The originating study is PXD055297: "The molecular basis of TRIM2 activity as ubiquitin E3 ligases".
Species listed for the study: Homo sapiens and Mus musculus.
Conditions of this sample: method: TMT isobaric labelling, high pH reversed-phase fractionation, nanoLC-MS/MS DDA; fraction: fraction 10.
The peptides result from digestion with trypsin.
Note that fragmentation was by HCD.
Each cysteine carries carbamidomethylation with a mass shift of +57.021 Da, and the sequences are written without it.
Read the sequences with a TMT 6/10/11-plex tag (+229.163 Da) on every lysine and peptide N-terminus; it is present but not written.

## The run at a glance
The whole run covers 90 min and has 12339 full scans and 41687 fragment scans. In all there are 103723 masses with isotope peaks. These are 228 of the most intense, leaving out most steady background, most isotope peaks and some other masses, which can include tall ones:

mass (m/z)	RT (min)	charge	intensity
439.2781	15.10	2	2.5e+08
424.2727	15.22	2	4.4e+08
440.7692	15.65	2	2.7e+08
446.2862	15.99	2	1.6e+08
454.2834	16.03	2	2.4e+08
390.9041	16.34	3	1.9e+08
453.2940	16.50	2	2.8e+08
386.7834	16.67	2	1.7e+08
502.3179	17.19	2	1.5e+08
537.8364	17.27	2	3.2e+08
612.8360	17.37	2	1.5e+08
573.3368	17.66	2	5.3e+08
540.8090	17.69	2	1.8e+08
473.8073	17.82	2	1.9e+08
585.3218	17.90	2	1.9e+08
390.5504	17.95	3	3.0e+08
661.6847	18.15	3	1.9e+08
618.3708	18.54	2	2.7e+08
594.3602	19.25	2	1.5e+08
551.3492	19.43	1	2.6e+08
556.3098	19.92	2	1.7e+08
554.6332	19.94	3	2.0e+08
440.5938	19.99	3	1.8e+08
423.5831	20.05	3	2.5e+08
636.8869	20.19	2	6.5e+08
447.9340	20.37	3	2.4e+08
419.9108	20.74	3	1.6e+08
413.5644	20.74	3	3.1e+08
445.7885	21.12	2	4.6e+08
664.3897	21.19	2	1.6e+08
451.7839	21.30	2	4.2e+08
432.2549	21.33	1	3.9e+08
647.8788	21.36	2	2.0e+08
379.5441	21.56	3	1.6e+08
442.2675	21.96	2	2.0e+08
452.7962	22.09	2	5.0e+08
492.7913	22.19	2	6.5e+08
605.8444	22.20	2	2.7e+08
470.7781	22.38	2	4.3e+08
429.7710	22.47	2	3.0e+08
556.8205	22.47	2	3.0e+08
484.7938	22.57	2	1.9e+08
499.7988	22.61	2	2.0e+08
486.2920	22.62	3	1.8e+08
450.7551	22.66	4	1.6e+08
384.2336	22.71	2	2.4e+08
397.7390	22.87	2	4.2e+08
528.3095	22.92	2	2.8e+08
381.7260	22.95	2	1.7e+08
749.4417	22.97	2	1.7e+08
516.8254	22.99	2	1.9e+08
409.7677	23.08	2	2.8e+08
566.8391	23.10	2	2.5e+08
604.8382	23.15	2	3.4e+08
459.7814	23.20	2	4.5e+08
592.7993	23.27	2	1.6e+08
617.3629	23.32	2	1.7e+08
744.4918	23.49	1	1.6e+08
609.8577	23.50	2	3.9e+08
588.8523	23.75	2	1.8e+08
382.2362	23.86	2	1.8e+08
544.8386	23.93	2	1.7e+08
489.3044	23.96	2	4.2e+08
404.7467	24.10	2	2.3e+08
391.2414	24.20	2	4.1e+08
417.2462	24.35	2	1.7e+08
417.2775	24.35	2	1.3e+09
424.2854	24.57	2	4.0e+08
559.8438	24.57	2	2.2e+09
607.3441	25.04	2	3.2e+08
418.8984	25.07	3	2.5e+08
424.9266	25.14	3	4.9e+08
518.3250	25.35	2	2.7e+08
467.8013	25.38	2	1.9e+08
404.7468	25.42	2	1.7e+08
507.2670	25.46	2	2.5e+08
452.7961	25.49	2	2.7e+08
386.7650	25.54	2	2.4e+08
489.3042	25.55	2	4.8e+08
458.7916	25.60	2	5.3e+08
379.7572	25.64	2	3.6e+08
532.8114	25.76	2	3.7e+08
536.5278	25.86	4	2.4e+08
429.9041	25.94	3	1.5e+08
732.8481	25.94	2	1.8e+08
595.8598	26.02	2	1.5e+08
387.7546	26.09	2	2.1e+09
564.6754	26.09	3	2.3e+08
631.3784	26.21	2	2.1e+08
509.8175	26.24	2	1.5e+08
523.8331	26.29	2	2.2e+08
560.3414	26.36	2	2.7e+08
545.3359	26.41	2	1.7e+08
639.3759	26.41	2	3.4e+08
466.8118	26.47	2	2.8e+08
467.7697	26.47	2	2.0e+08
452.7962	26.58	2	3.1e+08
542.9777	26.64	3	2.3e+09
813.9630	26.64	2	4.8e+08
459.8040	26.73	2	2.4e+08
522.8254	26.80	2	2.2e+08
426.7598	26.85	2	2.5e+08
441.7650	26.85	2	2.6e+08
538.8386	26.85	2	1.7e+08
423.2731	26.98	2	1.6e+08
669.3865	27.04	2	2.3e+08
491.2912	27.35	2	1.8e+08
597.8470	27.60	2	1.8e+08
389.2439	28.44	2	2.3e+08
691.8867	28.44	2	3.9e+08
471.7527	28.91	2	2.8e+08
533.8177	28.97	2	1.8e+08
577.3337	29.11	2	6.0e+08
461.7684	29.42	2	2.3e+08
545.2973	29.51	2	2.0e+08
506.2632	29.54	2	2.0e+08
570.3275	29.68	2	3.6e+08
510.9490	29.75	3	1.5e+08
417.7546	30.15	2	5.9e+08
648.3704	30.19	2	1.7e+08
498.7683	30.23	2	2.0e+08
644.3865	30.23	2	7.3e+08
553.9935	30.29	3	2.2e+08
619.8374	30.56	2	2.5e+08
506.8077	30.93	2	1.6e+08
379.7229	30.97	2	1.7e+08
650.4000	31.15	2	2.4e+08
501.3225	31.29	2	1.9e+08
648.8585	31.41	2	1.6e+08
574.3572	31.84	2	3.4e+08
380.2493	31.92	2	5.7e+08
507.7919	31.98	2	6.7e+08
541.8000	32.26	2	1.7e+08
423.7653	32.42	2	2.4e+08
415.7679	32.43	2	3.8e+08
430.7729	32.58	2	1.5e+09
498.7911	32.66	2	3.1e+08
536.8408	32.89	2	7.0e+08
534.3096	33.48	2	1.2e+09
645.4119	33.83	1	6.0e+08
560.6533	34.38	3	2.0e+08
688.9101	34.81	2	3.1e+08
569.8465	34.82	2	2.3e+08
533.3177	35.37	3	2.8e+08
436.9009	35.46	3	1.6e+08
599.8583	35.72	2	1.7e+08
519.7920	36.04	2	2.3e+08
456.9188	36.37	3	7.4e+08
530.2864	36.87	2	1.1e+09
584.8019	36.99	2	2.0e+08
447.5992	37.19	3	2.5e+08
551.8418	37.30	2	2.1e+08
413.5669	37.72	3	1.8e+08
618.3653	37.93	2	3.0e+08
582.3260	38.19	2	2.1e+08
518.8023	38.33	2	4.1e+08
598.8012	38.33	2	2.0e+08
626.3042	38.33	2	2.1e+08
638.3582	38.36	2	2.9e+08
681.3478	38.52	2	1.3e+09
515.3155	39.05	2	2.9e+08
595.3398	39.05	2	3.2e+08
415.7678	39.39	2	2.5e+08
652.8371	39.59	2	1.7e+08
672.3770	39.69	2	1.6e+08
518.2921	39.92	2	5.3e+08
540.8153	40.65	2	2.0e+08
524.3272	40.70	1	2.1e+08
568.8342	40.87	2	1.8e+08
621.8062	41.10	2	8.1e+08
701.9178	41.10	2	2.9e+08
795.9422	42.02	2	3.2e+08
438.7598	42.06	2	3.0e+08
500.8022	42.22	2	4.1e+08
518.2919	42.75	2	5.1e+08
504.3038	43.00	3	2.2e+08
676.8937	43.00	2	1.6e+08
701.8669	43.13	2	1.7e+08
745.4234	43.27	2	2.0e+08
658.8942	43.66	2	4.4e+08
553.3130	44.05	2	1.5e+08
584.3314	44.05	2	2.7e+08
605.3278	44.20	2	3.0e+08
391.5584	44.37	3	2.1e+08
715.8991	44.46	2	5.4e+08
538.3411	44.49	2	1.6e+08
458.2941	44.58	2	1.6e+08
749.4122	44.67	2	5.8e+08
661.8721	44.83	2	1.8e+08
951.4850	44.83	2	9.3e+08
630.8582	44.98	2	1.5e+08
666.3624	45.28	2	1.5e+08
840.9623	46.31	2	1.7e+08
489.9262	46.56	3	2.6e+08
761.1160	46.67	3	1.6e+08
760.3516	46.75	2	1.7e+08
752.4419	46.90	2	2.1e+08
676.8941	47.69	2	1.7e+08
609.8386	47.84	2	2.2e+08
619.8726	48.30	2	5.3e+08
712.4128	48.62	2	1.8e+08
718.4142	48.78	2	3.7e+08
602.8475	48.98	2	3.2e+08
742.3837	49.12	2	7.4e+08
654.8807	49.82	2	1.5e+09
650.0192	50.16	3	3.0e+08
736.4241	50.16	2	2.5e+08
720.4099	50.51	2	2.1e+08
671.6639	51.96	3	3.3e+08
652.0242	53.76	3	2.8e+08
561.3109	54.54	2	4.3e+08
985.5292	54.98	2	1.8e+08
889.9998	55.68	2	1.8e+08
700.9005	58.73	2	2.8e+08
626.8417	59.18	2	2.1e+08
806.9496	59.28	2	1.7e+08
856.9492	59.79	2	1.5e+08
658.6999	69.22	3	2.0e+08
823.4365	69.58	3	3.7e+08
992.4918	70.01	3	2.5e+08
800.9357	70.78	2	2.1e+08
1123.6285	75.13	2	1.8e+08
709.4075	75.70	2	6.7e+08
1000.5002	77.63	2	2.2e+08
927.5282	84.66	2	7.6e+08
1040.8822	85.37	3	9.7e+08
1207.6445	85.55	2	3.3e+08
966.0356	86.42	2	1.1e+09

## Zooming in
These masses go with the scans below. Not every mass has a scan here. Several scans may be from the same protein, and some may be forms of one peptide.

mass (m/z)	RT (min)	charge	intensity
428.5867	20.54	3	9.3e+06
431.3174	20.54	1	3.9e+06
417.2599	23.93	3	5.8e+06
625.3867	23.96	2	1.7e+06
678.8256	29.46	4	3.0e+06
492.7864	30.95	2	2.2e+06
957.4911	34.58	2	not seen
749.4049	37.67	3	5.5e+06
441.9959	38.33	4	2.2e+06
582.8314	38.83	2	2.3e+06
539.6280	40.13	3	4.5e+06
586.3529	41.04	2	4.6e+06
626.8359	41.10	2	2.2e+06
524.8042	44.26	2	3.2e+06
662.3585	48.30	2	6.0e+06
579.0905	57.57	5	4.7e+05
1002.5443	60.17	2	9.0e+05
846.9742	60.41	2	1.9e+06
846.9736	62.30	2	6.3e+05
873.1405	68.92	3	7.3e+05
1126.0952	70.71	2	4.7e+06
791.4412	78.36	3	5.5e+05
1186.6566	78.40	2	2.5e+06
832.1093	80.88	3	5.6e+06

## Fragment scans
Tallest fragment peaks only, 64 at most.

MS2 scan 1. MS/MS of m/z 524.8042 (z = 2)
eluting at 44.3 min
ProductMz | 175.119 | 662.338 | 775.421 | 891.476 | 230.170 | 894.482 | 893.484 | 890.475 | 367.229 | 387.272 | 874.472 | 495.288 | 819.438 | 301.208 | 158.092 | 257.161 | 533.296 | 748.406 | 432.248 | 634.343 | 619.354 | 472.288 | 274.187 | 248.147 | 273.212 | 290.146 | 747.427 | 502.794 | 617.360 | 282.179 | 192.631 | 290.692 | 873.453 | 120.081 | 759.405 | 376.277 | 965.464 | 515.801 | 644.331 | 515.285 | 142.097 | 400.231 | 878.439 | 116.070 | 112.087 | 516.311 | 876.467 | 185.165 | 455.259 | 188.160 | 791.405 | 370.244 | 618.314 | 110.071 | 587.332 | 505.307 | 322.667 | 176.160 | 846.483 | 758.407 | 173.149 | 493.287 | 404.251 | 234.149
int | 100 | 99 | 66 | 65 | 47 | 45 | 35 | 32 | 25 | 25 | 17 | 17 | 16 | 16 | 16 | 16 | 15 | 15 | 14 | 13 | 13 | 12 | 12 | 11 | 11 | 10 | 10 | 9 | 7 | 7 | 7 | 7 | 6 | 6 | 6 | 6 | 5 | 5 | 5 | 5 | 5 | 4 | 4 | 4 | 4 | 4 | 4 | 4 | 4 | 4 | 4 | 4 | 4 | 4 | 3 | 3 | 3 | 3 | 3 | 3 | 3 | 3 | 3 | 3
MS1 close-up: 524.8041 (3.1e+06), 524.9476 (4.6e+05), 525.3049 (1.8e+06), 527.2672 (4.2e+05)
Match: AMTELVR
ID confidence: 99%
Protein: Splicing regulator ARVCF (Arvcf, P98203)
Fragment annotation: 175.119 = y1, 662.338 = b4, 775.421 = b5, 230.170 = intact tag, 387.272 = y3, 301.208 = b1, 158.092 = y1-NH3, 257.161 = y2-NH3, 533.296 = b3, 748.406 = y6, 432.248 = b2, 634.343 = a4, 274.187 = y2, 273.212 = a1, 747.427 = a5, 617.360 = y5, 515.801 = precursor-H2O++, 644.331 = b4-H2O, 515.285 = b3-H2O, 112.087 = Imm-R-NH3, 516.311 = y4, 370.244 = y3-NH3, 404.251 = a2

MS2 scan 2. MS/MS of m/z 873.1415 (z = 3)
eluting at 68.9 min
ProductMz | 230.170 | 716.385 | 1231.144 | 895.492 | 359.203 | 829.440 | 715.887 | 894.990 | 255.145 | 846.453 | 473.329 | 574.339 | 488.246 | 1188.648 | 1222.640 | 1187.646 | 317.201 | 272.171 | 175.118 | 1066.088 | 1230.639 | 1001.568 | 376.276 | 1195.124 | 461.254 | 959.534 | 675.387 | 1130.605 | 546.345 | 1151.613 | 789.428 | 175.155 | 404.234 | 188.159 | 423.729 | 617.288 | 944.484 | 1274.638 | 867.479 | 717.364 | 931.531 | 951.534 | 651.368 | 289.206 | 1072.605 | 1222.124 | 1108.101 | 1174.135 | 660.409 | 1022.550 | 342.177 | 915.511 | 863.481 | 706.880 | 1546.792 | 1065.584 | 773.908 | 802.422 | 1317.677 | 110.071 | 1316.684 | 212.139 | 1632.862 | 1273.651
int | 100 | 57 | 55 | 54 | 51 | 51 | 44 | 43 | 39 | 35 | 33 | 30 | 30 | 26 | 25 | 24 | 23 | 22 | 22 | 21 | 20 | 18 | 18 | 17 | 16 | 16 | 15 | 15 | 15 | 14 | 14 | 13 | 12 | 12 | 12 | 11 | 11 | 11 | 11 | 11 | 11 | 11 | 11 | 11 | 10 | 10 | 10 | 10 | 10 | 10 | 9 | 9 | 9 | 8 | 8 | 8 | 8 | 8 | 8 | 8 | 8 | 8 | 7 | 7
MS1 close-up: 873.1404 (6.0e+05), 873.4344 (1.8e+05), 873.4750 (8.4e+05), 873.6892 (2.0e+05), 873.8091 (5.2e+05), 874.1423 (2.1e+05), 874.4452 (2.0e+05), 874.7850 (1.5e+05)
Match: SSGLTNGILDEKDIVEESPR
ID confidence: 99%
Protein: Guanine nucleotide-binding protein-like 3 (Gnl3, Q8CI11)
Fragment annotation: 230.170 = intact tag, 716.385 = y10++ isotope, 895.492 = b13++ isotope, 359.203 = y3, 829.440 = y7, 715.887 = y10++, 894.990 = b13++, 255.145 = y2-NH3, 846.453 = b7, 574.339 = b4, 488.246 = y4, 1188.648 = b10 isotope, 1187.646 = b10, 317.201 = b1, 272.171 = y2, 175.118 = y1, 1066.088 = b16++ isotope, 461.254 = b3, 959.534 = b8, 675.387 = b5, 546.345 = a4, 789.428 = b6, 404.234 = b2, 617.288 = y5, 717.364 = DEKD internal, 951.534 = b14++, 651.368 = y9++, 289.206 = a1, 1022.550 = y16++, 342.177 = y3-NH3, 706.880 = y10-H2O++, 1065.584 = b16++, 1317.677 = b11 isotope, 1316.684 = b11

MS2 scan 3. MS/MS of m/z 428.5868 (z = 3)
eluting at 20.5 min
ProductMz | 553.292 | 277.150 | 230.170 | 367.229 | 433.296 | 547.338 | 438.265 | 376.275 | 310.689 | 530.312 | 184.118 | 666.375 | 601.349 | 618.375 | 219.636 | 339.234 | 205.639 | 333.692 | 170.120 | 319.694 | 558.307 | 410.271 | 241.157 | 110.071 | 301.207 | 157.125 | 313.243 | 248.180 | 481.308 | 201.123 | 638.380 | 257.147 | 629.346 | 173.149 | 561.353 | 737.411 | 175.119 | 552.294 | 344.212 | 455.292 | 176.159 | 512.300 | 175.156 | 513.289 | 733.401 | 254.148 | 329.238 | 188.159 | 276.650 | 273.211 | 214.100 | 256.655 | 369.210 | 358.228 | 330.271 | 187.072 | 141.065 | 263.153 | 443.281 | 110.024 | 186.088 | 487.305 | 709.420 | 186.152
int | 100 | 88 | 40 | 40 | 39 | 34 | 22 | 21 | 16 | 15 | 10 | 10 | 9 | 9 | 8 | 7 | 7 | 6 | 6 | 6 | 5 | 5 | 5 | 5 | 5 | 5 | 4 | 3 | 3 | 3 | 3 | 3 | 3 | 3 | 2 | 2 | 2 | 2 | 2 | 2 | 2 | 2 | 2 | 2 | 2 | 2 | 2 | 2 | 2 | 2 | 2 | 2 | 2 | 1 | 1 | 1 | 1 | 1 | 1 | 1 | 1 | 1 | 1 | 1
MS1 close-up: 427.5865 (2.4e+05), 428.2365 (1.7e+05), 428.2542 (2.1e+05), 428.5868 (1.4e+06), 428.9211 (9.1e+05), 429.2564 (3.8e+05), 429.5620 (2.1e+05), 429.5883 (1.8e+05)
Match: HADLANGK
ID confidence: 99%
Protein: Laminin subunit alpha-1 (Lama1, P19137)
Fragment annotation: 553.292 = b3, 277.150 = b3++, 230.170 = intact tag, 367.229 = b1, 433.296 = y2, 547.338 = y3, 438.265 = b2, 376.275 = y1, 530.312 = y3-NH3, 184.118 = b1++, 666.375 = b4, 601.349 = y4-NH3, 618.375 = y4, 219.636 = b2++, 339.234 = a1, 333.692 = b4++, 410.271 = a2, 110.071 = Imm-H, 638.380 = a4, 737.411 = b5, 369.210 = b5++, 187.072 = AD internal, 186.088 = AN internal, 709.420 = a5

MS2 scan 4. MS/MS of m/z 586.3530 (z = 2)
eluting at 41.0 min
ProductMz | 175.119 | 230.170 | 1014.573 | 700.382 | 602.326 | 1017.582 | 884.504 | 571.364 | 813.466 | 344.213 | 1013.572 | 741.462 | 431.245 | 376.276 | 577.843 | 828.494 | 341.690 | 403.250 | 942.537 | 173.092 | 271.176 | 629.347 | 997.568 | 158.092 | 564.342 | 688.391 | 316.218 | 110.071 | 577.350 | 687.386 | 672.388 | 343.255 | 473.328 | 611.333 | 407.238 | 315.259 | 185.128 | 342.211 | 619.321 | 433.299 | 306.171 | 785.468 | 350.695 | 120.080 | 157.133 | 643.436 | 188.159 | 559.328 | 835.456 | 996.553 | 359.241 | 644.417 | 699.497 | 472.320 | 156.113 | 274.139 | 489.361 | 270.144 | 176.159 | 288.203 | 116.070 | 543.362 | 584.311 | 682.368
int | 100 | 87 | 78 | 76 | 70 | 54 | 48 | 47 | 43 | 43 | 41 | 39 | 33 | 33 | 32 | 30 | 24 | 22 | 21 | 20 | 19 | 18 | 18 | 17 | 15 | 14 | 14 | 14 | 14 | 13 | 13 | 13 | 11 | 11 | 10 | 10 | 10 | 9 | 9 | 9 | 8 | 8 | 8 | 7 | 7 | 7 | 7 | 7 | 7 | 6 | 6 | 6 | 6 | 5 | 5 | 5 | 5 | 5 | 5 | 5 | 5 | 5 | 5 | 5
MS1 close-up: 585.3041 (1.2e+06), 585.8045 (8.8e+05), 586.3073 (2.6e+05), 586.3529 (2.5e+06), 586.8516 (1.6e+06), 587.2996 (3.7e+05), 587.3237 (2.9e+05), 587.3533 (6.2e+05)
Match: NSPTALALR
ID confidence: 99%
Protein: Guanine nucleotide-binding protein-like 3 (Gnl3, Q8CI11)
Fragment annotation: 175.119 = y1, 230.170 = intact tag, 700.382 = b5, 884.504 = b7, 813.466 = b6, 344.213 = b1, 741.462 = y7, 431.245 = b2, 577.843 = precursor-NH3++, 828.494 = y8, 403.250 = a2, 173.092 = TA internal, 271.176 = y2-NH3, 629.347 = b4, 158.092 = y1-NH3, 316.218 = a1, 577.350 = precursor-H2O++, 672.388 = a5, 611.333 = b4-H2O, 185.128 = AL internal, 342.211 = y3-NH3, 785.468 = a6, 157.133 = AL-CO internal, 359.241 = y3, 472.320 = y4, 270.144 = PTA internal, 288.203 = y2, 543.362 = y5, 682.368 = b5-H2O

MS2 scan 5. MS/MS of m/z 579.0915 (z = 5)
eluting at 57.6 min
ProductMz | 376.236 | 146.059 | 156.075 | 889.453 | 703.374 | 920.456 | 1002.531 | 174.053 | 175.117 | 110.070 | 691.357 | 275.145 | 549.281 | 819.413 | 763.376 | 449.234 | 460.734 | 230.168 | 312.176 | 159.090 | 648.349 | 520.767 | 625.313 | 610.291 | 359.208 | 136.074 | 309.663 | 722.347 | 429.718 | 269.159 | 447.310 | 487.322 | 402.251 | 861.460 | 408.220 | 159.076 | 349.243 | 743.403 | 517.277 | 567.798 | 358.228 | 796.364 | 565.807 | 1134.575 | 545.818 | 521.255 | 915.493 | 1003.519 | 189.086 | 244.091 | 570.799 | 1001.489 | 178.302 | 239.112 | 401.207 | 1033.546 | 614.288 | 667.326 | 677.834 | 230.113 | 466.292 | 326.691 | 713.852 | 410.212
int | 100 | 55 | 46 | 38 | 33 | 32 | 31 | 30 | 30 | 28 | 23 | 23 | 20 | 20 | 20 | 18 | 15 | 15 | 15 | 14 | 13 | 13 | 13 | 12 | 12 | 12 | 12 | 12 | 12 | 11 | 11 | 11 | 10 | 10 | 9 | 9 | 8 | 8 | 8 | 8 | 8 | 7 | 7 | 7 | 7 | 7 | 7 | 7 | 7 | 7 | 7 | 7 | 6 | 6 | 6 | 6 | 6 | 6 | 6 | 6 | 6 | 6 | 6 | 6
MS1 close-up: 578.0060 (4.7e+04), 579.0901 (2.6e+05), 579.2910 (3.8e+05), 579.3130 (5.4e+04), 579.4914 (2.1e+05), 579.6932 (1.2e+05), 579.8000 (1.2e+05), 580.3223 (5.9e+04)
Match: EW[+3.9949]VDAAGTHTAAAQDTLTQLEHHR
ID confidence: 90%
Protein: Laminin subunit alpha-1 (Lama1, P19137)
Fragment annotation: 920.456 = y7, 175.117 = y1, 110.070 = Imm-H, 691.357 = y5, 549.281 = b2, 819.413 = y6, 763.376 = b4, 449.234 = y3, 460.734 = y7++, 230.168 = intact tag, 312.176 = y2, 159.090 = Imm-W, 648.349 = b3, 625.313 = y10++, 359.208 = b1, 722.347 = b12++, 517.277 = y8++, 567.798 = y9++, 401.207 = y6-H2O++, 1033.546 = y8, 677.834 = b11-H2O++, 230.113 = AGT internal, 410.212 = y6++

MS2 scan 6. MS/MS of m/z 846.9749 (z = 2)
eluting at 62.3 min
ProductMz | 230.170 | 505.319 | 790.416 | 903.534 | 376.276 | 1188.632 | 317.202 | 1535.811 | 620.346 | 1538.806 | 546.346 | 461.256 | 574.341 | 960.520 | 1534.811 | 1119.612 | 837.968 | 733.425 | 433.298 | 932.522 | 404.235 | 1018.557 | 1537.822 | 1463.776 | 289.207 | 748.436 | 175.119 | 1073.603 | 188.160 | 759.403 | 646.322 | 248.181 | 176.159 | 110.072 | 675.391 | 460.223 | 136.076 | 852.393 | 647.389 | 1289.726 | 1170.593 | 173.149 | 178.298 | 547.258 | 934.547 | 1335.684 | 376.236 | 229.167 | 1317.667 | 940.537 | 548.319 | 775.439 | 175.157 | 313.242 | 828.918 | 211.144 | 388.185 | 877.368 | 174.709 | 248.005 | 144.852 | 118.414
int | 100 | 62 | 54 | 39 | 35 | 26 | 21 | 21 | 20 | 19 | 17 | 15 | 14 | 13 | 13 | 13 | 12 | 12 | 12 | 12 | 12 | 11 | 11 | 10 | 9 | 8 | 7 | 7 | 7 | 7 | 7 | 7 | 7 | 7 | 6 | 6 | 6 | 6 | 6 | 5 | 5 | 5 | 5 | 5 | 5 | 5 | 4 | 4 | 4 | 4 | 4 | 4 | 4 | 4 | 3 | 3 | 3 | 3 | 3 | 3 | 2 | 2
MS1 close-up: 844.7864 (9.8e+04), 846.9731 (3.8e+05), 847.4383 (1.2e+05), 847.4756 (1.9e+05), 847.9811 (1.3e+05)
Compared with scan 2, this peptide measures about 924.47 Da lighter. The peaks in common include scan 2's b1, b2, b3, b4 and b5.
Match: SSGLTN[+0.9840]GILDEK
ID confidence: 99%
Protein: Guanine nucleotide-binding protein-like 3 (Gnl3, Q8CI11)
Fragment annotation: 230.170 = intact tag, 505.319 = y2, 790.416 = b6, 903.534 = y6, 376.276 = y1, 1188.632 = b10, 317.202 = b1, 620.346 = y3, 546.346 = a4, 461.256 = b3, 574.341 = b4, 960.520 = b8, 1119.612 = y8, 837.968 = precursor-H2O++, 733.425 = y4, 932.522 = a8, 404.235 = b2, 1018.557 = y7, 289.207 = a1, 1073.603 = b9, 675.391 = b5, 647.389 = a5, 1289.726 = y10, 376.236 = a2, 1317.667 = b11

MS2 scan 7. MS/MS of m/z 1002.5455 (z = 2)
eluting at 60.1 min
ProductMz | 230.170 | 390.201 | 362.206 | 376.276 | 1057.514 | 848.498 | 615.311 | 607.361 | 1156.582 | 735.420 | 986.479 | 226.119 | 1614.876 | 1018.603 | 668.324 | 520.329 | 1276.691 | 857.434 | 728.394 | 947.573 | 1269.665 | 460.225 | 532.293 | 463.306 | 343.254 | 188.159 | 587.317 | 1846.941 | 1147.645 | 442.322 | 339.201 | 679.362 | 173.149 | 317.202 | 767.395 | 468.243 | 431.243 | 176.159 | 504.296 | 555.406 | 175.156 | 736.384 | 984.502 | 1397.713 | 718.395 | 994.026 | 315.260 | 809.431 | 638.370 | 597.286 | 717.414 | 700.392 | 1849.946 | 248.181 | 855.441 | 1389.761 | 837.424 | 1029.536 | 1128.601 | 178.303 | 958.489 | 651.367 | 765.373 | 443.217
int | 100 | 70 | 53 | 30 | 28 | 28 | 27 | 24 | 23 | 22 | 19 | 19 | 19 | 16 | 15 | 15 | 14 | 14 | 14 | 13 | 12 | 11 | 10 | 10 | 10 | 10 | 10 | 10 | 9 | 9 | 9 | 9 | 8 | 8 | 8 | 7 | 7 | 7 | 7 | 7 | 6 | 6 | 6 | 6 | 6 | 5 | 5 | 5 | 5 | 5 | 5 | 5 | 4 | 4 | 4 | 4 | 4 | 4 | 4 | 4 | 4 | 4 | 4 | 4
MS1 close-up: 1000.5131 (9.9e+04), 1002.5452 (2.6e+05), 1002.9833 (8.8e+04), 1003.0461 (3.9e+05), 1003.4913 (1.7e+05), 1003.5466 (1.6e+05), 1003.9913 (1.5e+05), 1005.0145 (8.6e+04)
Match: CPQIEEAVIQSGSK
ID confidence: 99%
Protein: Guanine nucleotide-binding protein-like 3 (Gnl3, Q8CI11)
Fragment annotation: 230.170 = intact tag, 390.201 = b1, 362.206 = a1, 376.276 = y1, 1057.514 = b7, 848.498 = y6, 615.311 = b3, 607.361 = y4, 1156.582 = b8, 735.420 = y5, 986.479 = b6, 226.119 = PQ internal, 1614.876 = y13, 1018.603 = y8, 668.324 = PQIEEA internal, 520.329 = y3, 1276.691 = y10, 857.434 = b5, 728.394 = b4, 947.573 = y7, 1269.665 = b9, 463.306 = y2, 587.317 = a3, 1147.645 = y9, 339.201 = PQI internal, 468.243 = PQIE internal, 1397.713 = b10, 718.395 = y5-NH3, 994.026 = precursor-NH3++, 597.286 = PQIEE internal, 717.414 = y5-H2O, 1389.761 = y11, 958.489 = a6

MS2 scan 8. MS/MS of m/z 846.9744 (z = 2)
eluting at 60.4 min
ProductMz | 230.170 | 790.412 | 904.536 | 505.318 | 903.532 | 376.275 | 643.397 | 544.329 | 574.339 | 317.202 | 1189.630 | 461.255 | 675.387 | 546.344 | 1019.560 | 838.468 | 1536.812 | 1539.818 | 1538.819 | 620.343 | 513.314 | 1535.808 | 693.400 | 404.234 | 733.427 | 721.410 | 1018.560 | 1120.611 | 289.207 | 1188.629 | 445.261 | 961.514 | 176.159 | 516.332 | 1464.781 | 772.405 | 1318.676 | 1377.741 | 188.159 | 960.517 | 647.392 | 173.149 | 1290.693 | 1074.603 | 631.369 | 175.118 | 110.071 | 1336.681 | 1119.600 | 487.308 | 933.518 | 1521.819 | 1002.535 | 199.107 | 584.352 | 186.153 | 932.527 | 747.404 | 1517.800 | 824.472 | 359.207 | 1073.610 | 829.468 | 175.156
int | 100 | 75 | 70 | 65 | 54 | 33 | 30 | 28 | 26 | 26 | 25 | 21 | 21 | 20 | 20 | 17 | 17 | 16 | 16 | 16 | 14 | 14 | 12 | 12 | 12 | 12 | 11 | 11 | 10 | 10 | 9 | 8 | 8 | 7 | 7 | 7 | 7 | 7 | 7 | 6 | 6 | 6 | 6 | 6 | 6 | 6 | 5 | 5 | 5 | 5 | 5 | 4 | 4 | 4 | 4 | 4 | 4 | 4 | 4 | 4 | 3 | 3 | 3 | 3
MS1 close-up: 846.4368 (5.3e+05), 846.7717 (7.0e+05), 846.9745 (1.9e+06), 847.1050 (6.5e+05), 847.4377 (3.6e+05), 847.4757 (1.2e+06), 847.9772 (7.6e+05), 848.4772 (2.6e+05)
The same precursor as scan 6, but 2 min earlier. Shared peaks include scan 6's b10, y1, y2, y3, y4, y6, y7 and y8.
Match: SSGLTN[+0.9840]GILDEK
ID confidence: 99%
Protein: Guanine nucleotide-binding protein-like 3 (Gnl3, Q8CI11)
Fragment annotation: 230.170 = intact tag, 790.412 = b6, 505.318 = y2, 903.532 = y6, 376.275 = y1, 574.339 = b4, 317.202 = b1, 461.255 = b3, 675.387 = b5, 546.344 = a4, 620.343 = y3, 404.234 = b2, 733.427 = y4, 1018.560 = y7, 289.207 = a1, 1188.629 = b10, 961.514 = b8 isotope, 772.405 = b6-H2O, 960.517 = b8, 647.392 = a5, 1119.600 = y8, 487.308 = y2-H2O, 932.527 = a8, 1073.610 = b9

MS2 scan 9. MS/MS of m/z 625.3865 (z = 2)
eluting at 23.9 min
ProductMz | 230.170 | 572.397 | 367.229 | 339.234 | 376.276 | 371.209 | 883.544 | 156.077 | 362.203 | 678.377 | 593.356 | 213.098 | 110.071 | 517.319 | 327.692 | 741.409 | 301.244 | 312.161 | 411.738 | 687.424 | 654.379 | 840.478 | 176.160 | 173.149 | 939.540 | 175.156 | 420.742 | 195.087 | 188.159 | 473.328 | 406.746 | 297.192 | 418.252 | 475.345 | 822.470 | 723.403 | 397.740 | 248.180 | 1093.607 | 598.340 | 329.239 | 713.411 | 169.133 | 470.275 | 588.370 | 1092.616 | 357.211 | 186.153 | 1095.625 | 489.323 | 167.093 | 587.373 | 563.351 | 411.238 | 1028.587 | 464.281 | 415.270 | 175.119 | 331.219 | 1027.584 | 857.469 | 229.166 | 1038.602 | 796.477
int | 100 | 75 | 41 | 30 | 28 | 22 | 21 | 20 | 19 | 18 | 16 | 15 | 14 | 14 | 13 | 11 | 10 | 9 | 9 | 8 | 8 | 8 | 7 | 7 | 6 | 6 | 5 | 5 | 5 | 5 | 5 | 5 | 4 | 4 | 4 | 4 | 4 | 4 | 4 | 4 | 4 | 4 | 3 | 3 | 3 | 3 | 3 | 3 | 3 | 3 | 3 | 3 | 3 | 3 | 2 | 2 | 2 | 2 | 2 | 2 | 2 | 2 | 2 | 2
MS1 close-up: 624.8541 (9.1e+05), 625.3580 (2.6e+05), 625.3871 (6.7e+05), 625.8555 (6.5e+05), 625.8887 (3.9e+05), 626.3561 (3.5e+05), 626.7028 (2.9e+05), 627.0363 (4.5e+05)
Match: HPVDPVK
ID confidence: 99%
Protein: Splicing regulator ARVCF (Arvcf, P98203)
Fragment annotation: 230.170 = intact tag, 572.397 = y3, 367.229 = b1, 339.234 = a1, 376.276 = y1, 883.544 = y6, 678.377 = b4, 110.071 = Imm-H, 687.424 = y4, 475.345 = y2, 563.351 = b3, 464.281 = b2

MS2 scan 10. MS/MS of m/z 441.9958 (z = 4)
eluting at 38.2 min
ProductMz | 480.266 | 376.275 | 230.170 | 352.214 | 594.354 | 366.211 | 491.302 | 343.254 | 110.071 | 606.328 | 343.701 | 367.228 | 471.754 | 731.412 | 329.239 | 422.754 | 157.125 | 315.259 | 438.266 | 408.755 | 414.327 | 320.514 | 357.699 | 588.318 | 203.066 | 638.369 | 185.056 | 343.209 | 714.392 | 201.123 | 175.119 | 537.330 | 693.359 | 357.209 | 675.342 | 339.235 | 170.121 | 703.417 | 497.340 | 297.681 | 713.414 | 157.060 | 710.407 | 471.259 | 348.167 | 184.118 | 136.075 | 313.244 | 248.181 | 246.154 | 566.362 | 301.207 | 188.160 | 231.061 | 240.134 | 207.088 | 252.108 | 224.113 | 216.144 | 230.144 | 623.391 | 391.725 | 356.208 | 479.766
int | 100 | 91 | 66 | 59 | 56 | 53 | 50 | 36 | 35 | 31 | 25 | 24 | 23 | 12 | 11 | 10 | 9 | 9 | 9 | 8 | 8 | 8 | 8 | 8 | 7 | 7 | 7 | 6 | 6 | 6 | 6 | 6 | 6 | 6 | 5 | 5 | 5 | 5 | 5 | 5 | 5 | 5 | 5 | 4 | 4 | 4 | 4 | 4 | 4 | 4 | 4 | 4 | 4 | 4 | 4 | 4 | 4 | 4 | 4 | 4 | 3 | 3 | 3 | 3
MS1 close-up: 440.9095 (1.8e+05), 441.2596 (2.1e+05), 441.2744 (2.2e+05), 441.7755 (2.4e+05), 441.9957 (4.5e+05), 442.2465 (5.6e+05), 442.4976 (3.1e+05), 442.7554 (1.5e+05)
Match: HLNHLDISDDK
ID confidence: 99%
Protein: Protein zyg-11 homolog B (Zyg11b, Q3UFS0)
Fragment annotation: 480.266 = b6++, 376.275 = y1, 230.170 = intact tag, 594.354 = b3, 366.211 = b4++, 491.302 = y2, 110.071 = Imm-H, 606.328 = y3, 367.228 = b1, 471.754 = b6-NH3++, 731.412 = b4, 422.754 = b5++, 320.514 = b6+++, 357.699 = b4-NH3++, 588.318 = y3-H2O, 203.066 = SD internal, 185.056 = SD-H2O internal, 714.392 = b4-NH3, 201.123 = IS internal, 693.359 = y4, 357.209 = b4-H2O++, 339.235 = a1, 703.417 = a4, 297.681 = b3++, 471.259 = b6-H2O++, 184.118 = b1++, 246.154 = y2++, 566.362 = a3, 231.061 = DD internal, 252.108 = NH internal, 224.113 = NH-CO internal

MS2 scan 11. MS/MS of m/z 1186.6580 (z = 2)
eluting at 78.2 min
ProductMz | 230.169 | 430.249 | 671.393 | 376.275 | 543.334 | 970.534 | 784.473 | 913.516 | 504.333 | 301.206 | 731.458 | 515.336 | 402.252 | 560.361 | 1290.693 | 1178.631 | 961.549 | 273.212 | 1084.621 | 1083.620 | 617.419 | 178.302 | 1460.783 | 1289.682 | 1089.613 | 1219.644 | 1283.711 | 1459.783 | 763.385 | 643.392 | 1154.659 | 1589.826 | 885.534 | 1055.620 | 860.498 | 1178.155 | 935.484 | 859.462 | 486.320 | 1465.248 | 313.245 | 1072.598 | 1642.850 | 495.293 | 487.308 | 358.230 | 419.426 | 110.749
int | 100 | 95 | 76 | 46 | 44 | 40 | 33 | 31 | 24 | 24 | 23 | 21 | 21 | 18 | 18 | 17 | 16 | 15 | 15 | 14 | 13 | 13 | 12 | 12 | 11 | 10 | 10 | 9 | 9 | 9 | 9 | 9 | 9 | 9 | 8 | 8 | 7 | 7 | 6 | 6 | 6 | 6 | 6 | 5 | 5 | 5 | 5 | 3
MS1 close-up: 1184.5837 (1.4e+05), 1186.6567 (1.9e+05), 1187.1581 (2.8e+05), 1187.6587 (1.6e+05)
Match: AEIQLEGIAEQTENLQK
ID confidence: 99%
Protein: Laminin subunit alpha-1 (Lama1, P19137)
Fragment annotation: 230.169 = intact tag, 430.249 = b2, 671.393 = b4, 376.275 = y1, 543.334 = b3, 970.534 = b7, 784.473 = b5, 913.516 = b6, 504.333 = y2, 301.206 = b1, 731.458 = y4, 515.336 = a3, 402.252 = a2, 1290.693 = y9 isotope, 961.549 = y6, 273.212 = a1, 1084.621 = b8 isotope, 1083.620 = b8, 617.419 = y3, 1460.783 = y11 isotope, 1289.682 = y9, 1089.613 = y7, 1283.711 = b10, 1459.783 = y11, 643.392 = a4, 1154.659 = b9, 1055.620 = a8, 860.498 = y5, 1178.155 = precursor-NH3++, 486.320 = y2-H2O, 487.308 = y2-NH3

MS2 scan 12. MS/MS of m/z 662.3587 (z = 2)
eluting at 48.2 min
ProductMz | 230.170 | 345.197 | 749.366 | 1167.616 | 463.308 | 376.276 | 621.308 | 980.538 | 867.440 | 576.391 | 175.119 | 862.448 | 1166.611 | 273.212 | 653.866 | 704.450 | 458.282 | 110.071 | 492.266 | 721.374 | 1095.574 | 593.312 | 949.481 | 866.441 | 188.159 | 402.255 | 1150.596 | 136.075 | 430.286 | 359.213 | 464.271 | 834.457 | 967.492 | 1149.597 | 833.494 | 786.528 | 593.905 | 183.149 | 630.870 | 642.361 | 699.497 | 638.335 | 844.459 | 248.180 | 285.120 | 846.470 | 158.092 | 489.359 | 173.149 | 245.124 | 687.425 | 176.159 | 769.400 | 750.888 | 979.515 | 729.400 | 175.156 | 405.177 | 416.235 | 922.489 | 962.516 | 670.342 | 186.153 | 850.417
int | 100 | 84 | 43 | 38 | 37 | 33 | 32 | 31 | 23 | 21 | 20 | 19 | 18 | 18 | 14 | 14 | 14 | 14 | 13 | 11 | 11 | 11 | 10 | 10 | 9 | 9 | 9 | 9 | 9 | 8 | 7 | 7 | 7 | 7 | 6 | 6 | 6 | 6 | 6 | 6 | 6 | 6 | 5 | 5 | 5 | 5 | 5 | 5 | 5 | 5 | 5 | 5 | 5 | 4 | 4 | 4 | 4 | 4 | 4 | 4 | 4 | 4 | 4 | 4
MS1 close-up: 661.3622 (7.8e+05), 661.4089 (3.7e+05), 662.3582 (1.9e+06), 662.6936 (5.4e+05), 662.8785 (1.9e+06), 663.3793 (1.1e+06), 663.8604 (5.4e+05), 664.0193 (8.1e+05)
Match: DIPSYGSLSR
ID confidence: 99%
Protein: Splicing regulator ARVCF (Arvcf, P98203)
Fragment annotation: 230.170 = intact tag, 345.197 = b1, 175.119 = y1, 862.448 = b6, 458.282 = b2, 949.481 = b7, 866.441 = y8, 1150.596 = b9 isotope, 136.075 = Imm-Y, 430.286 = a2, 834.457 = a6, 1149.597 = b9, 642.361 = b4, 158.092 = y1-NH3, 245.124 = y2-NH3, 979.515 = y9, 405.177 = PSYG internal

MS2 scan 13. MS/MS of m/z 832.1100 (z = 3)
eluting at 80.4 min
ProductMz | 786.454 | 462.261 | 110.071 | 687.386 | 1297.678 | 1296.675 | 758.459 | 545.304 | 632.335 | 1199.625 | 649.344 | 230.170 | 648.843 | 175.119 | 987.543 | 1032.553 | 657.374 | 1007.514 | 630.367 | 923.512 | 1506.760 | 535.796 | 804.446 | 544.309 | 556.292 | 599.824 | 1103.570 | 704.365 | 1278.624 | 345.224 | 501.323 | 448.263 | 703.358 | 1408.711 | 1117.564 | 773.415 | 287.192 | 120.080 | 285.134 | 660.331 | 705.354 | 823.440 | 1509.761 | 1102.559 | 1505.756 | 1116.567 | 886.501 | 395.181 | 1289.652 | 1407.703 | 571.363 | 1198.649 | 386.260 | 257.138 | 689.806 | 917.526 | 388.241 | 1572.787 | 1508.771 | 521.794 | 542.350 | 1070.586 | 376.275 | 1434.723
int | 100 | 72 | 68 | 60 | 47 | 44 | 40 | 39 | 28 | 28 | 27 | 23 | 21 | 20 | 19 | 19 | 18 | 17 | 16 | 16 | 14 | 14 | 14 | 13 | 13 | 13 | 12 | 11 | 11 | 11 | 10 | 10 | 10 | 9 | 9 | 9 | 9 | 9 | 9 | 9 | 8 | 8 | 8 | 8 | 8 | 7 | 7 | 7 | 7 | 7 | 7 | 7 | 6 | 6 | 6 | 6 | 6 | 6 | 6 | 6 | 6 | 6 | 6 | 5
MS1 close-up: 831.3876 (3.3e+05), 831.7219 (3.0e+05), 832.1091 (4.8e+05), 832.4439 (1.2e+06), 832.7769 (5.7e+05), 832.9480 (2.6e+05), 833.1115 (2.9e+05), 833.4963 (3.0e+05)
Match: GTIEGVHFQPPDTLLDAEAVR
ID confidence: 99%
Protein: Laminin subunit alpha-1 (Lama1, P19137)
Fragment annotation: 786.454 = b6, 462.261 = b7++, 110.071 = Imm-H, 687.386 = b5, 1297.678 = y12 isotope, 1296.675 = y12, 758.459 = a6, 545.304 = y5, 1199.625 = y11, 649.344 = y12++ isotope, 230.170 = intact tag, 648.843 = y12++, 175.119 = y1, 987.543 = y9, 630.367 = b4, 923.512 = b7, 535.796 = b8++, 599.824 = b9++, 704.365 = y13-NH3++, 345.224 = y3, 501.323 = b3, 1408.711 = y13-NH3 isotope, 773.415 = y7, 287.192 = b1, 120.080 = Imm-F, 285.134 = HF internal, 660.331 = y6, 886.501 = y8, 1407.703 = y13-NH3, 1198.649 = b9, 257.138 = HF-CO internal, 388.241 = b2, 1070.586 = b8

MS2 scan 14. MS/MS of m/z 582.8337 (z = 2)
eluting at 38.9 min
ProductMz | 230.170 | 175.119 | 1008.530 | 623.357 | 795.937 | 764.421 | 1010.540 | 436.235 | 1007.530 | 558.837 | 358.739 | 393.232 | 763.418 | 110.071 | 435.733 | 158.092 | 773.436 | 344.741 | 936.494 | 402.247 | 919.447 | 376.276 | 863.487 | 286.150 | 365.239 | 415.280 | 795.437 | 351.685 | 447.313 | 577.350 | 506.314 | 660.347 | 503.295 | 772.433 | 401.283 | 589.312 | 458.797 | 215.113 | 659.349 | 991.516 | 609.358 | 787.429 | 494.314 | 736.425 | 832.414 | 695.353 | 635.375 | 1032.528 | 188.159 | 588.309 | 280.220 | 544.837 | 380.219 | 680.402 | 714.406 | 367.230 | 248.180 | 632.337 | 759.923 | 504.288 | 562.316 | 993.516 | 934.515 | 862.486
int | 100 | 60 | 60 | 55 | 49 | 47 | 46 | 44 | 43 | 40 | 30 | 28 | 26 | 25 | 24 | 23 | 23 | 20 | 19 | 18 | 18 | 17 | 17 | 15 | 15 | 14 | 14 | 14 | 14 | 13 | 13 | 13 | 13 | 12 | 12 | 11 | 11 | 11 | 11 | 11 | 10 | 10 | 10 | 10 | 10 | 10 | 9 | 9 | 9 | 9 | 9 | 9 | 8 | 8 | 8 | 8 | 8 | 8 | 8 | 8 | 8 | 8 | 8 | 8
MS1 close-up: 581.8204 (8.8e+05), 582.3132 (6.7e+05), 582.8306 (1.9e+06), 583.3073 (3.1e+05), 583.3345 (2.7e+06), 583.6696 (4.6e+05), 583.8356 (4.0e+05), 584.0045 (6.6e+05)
Match: YLAGEVAGR
ID confidence: 99%
Protein: SAC3 domain-containing protein 1 (Sac3d1, A6H687)
Fragment annotation: 230.170 = intact tag, 175.119 = y1, 393.232 = b1, 763.418 = b5, 158.092 = y1-NH3, 402.247 = y4, 286.150 = y3-NH3, 365.239 = a1, 577.350 = b3, 506.314 = b2, 772.433 = y8, 215.113 = y2-NH3, 659.349 = y7, 588.309 = y6, 862.486 = b6

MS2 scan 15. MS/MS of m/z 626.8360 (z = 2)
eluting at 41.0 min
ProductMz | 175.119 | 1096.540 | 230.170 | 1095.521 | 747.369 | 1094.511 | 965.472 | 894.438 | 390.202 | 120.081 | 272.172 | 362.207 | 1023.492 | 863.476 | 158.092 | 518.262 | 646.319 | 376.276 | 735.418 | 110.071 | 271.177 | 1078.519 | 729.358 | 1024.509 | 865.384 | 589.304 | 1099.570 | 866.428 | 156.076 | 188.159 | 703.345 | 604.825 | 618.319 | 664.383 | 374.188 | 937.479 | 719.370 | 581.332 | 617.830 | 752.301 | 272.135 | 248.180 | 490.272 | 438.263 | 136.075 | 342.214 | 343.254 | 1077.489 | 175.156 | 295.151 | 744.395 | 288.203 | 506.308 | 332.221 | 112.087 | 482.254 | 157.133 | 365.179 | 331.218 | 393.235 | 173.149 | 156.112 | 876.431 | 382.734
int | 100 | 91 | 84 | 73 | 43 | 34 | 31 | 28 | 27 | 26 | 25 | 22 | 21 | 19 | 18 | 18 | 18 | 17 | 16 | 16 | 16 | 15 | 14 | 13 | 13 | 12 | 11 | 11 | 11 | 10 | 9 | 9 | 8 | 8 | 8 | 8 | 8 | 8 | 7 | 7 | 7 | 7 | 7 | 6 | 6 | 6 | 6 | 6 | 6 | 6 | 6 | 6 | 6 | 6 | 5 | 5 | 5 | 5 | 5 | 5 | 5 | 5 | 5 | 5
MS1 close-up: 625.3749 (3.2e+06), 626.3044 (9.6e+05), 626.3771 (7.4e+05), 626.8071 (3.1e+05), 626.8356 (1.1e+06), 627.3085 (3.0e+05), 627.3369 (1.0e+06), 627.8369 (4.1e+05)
Match: CQAGTFALR
ID confidence: 99%
Protein: Laminin subunit alpha-1 (Lama1, P19137)
Fragment annotation: 175.119 = y1, 230.170 = intact tag, 747.369 = b5, 965.472 = b7, 894.438 = b6, 390.202 = b1, 120.081 = Imm-F, 362.207 = a1, 863.476 = y8, 158.092 = y1-NH3, 518.262 = b2, 646.319 = b4, 735.418 = y7, 271.177 = y2-NH3, 729.358 = b5-H2O, 589.304 = b3, 618.319 = precursor-NH3++, 664.383 = y6, 937.479 = a7, 719.370 = a5, 617.830 = precursor-H2O++, 490.272 = a2, 342.214 = y3-NH3, 288.203 = y2, 506.308 = y4, 112.087 = Imm-R-NH3, 876.431 = b6-H2O

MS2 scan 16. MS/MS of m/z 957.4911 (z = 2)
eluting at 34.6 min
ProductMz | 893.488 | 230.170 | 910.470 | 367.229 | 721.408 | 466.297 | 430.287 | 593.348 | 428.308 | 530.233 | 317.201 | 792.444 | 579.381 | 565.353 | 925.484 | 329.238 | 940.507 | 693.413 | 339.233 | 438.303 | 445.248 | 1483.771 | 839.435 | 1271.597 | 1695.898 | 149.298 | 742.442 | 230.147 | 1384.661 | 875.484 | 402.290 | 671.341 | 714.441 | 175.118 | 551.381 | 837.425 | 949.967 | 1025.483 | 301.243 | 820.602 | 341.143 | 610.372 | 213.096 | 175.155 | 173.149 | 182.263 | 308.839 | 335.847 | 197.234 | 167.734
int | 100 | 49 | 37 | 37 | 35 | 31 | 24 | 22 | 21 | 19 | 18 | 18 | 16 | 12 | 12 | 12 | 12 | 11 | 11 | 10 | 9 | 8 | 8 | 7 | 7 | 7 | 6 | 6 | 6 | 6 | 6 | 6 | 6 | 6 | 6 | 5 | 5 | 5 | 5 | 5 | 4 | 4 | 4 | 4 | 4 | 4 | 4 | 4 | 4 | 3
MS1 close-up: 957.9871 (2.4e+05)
Match: HVIYM[+15.9949]DAPAPENGVR
ID confidence: 99%
Protein: Laminin subunit alpha-1 (Lama1, P19137)
Fragment annotation: 230.170 = intact tag, 910.470 = y9, 367.229 = b1, 466.297 = b2, 579.381 = b3, 925.484 = precursor-CH4SO++, 940.507 = b6-CH4SO, 339.233 = a1, 438.303 = a2, 445.248 = y4, 839.435 = y8, 1271.597 = y12-CH4SO, 742.442 = b4, 671.341 = y6, 175.118 = y1, 551.381 = a3, 1025.483 = y10, 341.143 = PEN internal

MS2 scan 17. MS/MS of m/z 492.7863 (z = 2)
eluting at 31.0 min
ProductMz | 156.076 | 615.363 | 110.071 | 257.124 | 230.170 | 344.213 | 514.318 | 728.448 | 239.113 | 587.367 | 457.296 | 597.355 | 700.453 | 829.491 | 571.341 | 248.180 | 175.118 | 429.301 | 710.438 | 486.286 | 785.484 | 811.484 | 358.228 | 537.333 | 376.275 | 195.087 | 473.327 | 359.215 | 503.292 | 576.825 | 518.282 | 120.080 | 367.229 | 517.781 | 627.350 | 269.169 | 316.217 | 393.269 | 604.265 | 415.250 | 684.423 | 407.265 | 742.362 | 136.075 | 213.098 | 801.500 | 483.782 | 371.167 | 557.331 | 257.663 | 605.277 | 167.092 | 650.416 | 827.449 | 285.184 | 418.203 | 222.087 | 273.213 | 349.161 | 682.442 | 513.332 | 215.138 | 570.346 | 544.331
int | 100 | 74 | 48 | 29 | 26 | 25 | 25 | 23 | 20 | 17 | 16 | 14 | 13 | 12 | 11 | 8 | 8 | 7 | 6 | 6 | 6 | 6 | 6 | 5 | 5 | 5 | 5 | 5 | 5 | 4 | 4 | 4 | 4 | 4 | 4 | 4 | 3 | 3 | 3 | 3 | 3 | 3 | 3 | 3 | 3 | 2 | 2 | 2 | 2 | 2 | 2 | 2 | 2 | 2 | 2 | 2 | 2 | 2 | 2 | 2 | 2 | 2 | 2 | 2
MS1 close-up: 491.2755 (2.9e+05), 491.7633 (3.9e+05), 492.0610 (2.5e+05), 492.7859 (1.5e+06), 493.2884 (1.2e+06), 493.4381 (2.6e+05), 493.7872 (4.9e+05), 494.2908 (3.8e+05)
Match: NIGTITH
ID confidence: 98%
Protein: Laminin subunit alpha-1 (Lama1, P19137)
Fragment annotation: 156.076 = y1, 615.363 = b4, 110.071 = Imm-H, 257.124 = y2, 230.170 = intact tag, 344.213 = b1, 514.318 = b3, 728.448 = b5, 239.113 = y2-H2O, 587.367 = a4, 457.296 = b2, 597.355 = b4-H2O, 700.453 = a5, 829.491 = b6, 429.301 = a2, 710.438 = b5-H2O, 811.484 = b6-H2O, 316.217 = a1, 801.500 = a6, 483.782 = precursor-H2O++, 215.138 = TI internal

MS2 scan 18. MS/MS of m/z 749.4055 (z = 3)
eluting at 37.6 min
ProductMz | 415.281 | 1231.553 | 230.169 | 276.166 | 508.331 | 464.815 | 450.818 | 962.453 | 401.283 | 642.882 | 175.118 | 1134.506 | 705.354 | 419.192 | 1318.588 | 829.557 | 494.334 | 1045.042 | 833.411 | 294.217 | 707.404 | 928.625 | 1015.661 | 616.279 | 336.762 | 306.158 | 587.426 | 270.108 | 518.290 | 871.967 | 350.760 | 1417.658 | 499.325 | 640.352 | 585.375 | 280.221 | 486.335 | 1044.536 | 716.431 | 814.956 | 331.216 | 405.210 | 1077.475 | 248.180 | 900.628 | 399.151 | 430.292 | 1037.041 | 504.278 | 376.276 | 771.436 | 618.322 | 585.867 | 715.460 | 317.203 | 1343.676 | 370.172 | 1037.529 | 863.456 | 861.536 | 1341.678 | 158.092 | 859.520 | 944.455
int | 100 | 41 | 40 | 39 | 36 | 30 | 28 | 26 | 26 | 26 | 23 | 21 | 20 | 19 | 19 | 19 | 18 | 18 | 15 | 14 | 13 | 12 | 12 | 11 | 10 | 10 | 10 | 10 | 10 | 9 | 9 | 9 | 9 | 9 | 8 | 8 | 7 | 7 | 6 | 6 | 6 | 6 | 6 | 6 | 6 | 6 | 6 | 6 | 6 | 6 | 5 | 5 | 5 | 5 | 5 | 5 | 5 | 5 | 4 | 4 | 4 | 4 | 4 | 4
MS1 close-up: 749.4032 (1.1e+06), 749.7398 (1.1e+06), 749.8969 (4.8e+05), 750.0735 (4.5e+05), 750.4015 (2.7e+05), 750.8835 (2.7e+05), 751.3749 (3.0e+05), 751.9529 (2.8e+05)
Match: KLEVSPGDEQSNVETR
ID confidence: 99%
Protein: Guanine nucleotide-binding protein-like 3 (Gnl3, Q8CI11)
Fragment annotation: 415.281 = b3++, 1231.553 = y11, 230.169 = intact tag, 276.166 = y2, 508.331 = b5++, 464.815 = b4++, 962.453 = y8, 642.882 = b8++, 175.118 = y1, 1134.506 = y10, 705.354 = y6, 1318.588 = y12, 829.557 = b3, 833.411 = y7, 294.217 = b1++, 707.404 = b9++, 928.625 = b4, 1015.661 = b5, 616.279 = y11++, 587.426 = b1, 270.108 = PGD internal, 871.967 = b12++, 350.760 = b2++, 1417.658 = y13, 499.325 = b5-H2O++, 585.375 = b7++, 814.956 = b11++, 405.210 = y3, 1077.475 = y9, 900.628 = a4, 399.151 = PGDE internal, 504.278 = y4, 771.436 = b10++, 618.322 = y5, 863.456 = b12-NH3++, 158.092 = y1-NH3

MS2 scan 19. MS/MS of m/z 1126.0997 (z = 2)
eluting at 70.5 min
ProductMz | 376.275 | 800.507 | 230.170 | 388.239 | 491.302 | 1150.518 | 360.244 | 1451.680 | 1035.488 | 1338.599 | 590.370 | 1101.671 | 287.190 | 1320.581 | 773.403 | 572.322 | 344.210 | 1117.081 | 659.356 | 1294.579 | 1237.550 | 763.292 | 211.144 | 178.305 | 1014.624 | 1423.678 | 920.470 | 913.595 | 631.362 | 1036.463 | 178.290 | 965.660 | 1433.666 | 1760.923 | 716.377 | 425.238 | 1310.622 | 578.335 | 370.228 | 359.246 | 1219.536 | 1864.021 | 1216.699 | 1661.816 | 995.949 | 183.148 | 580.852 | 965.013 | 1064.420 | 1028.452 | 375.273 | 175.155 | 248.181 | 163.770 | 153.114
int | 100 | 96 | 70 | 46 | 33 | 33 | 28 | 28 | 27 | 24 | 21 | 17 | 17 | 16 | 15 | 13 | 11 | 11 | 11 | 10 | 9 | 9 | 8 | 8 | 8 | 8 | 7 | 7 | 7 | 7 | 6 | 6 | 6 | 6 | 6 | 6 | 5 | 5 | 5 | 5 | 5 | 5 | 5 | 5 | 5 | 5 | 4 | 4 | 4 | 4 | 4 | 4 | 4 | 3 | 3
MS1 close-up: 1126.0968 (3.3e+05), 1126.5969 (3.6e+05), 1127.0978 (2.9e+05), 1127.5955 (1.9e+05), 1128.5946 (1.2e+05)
Match: GTPSSGGFDDSTLPLVDK
ID confidence: 99%
Protein: Splicing regulator ARVCF (Arvcf, P98203)
Fragment annotation: 376.275 = y1, 800.507 = y5, 230.170 = intact tag, 388.239 = b2, 491.302 = y2, 1150.518 = b10, 360.244 = a2, 1451.680 = b13, 1035.488 = b9, 1338.599 = b12, 590.370 = y3, 1101.671 = y8, 287.190 = b1, 1320.581 = b12-H2O, 773.403 = b7, 572.322 = b4, 1117.081 = precursor-H2O++, 659.356 = b5, 1237.550 = b11, 211.144 = LP internal, 920.470 = b8, 913.595 = y6, 631.362 = a5, 1433.666 = b13-H2O, 716.377 = b6, 425.238 = PLVD internal, 370.228 = b2-H2O, 359.246 = y1-NH3, 1219.536 = b11-H2O, 1216.699 = y9, 1661.816 = b15, 183.148 = LP-CO internal

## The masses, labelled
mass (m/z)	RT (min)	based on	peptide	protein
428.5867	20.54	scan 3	HADLANGK	Lama1
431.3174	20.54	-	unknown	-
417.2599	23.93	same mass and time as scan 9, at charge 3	HPVDPVK	Arvcf
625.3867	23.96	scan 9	HPVDPVK	Arvcf
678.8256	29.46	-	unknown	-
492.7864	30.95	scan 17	NIGTITH	Lama1
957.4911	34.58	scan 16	HVIYM[+15.9949]DAPAPENGVR	Lama1
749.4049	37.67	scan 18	KLEVSPGDEQSNVETR	Gnl3
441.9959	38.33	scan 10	HLNHLDISDDK	Zyg11b
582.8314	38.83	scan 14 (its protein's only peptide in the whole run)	YLAGEVAGR	Sac3d1 (rests on one peptide)
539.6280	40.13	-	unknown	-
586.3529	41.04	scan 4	NSPTALALR	Gnl3
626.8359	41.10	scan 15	CQAGTFALR	Lama1
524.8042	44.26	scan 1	AMTELVR	Arvcf
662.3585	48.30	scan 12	DIPSYGSLSR	Arvcf
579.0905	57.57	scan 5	EW[+3.9949]VDAAGTHTAAAQDTLTQLEHHR	Lama1
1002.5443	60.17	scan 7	CPQIEEAVIQSGSK	Gnl3
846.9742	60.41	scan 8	SSGLTN[+0.9840]GILDEK	Gnl3
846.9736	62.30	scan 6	SSGLTN[+0.9840]GILDEK	Gnl3
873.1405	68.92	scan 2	SSGLTNGILDEKDIVEESPR	Gnl3
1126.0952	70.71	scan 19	GTPSSGGFDDSTLPLVDK	Arvcf
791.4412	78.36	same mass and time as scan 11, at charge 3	AEIQLEGIAEQTENLQK	Lama1
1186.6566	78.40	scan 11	AEIQLEGIAEQTENLQK	Lama1
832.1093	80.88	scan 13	GTIEGVHFQPPDTLLDAEAVR	Lama1

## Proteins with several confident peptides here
- Scans 1, 9, 12 and 19: 4 peptides of Splicing regulator ARVCF (Arvcf, P98203). These scans cover residues 199-208, 371-377, 751-757 and 861-878 of its 962 residues.
- Scans 2, 4, 6, 7, 8 and 18: 5 peptides of Guanine nucleotide-binding protein-like 3 (Gnl3, Q8CI11). These scans cover residues 91-106, 156-169, 310-318 and 451-470 of its 538 residues.
- Scans 3, 5, 11, 13, 15, 16 and 17: 7 peptides of Laminin subunit alpha-1 (Lama1, P19137). These scans cover residues 422-429, 1139-1147, 1196-1216, 1275-1289, 1622-1638, 1822-1845 and 2857-2863 of its 3083 residues.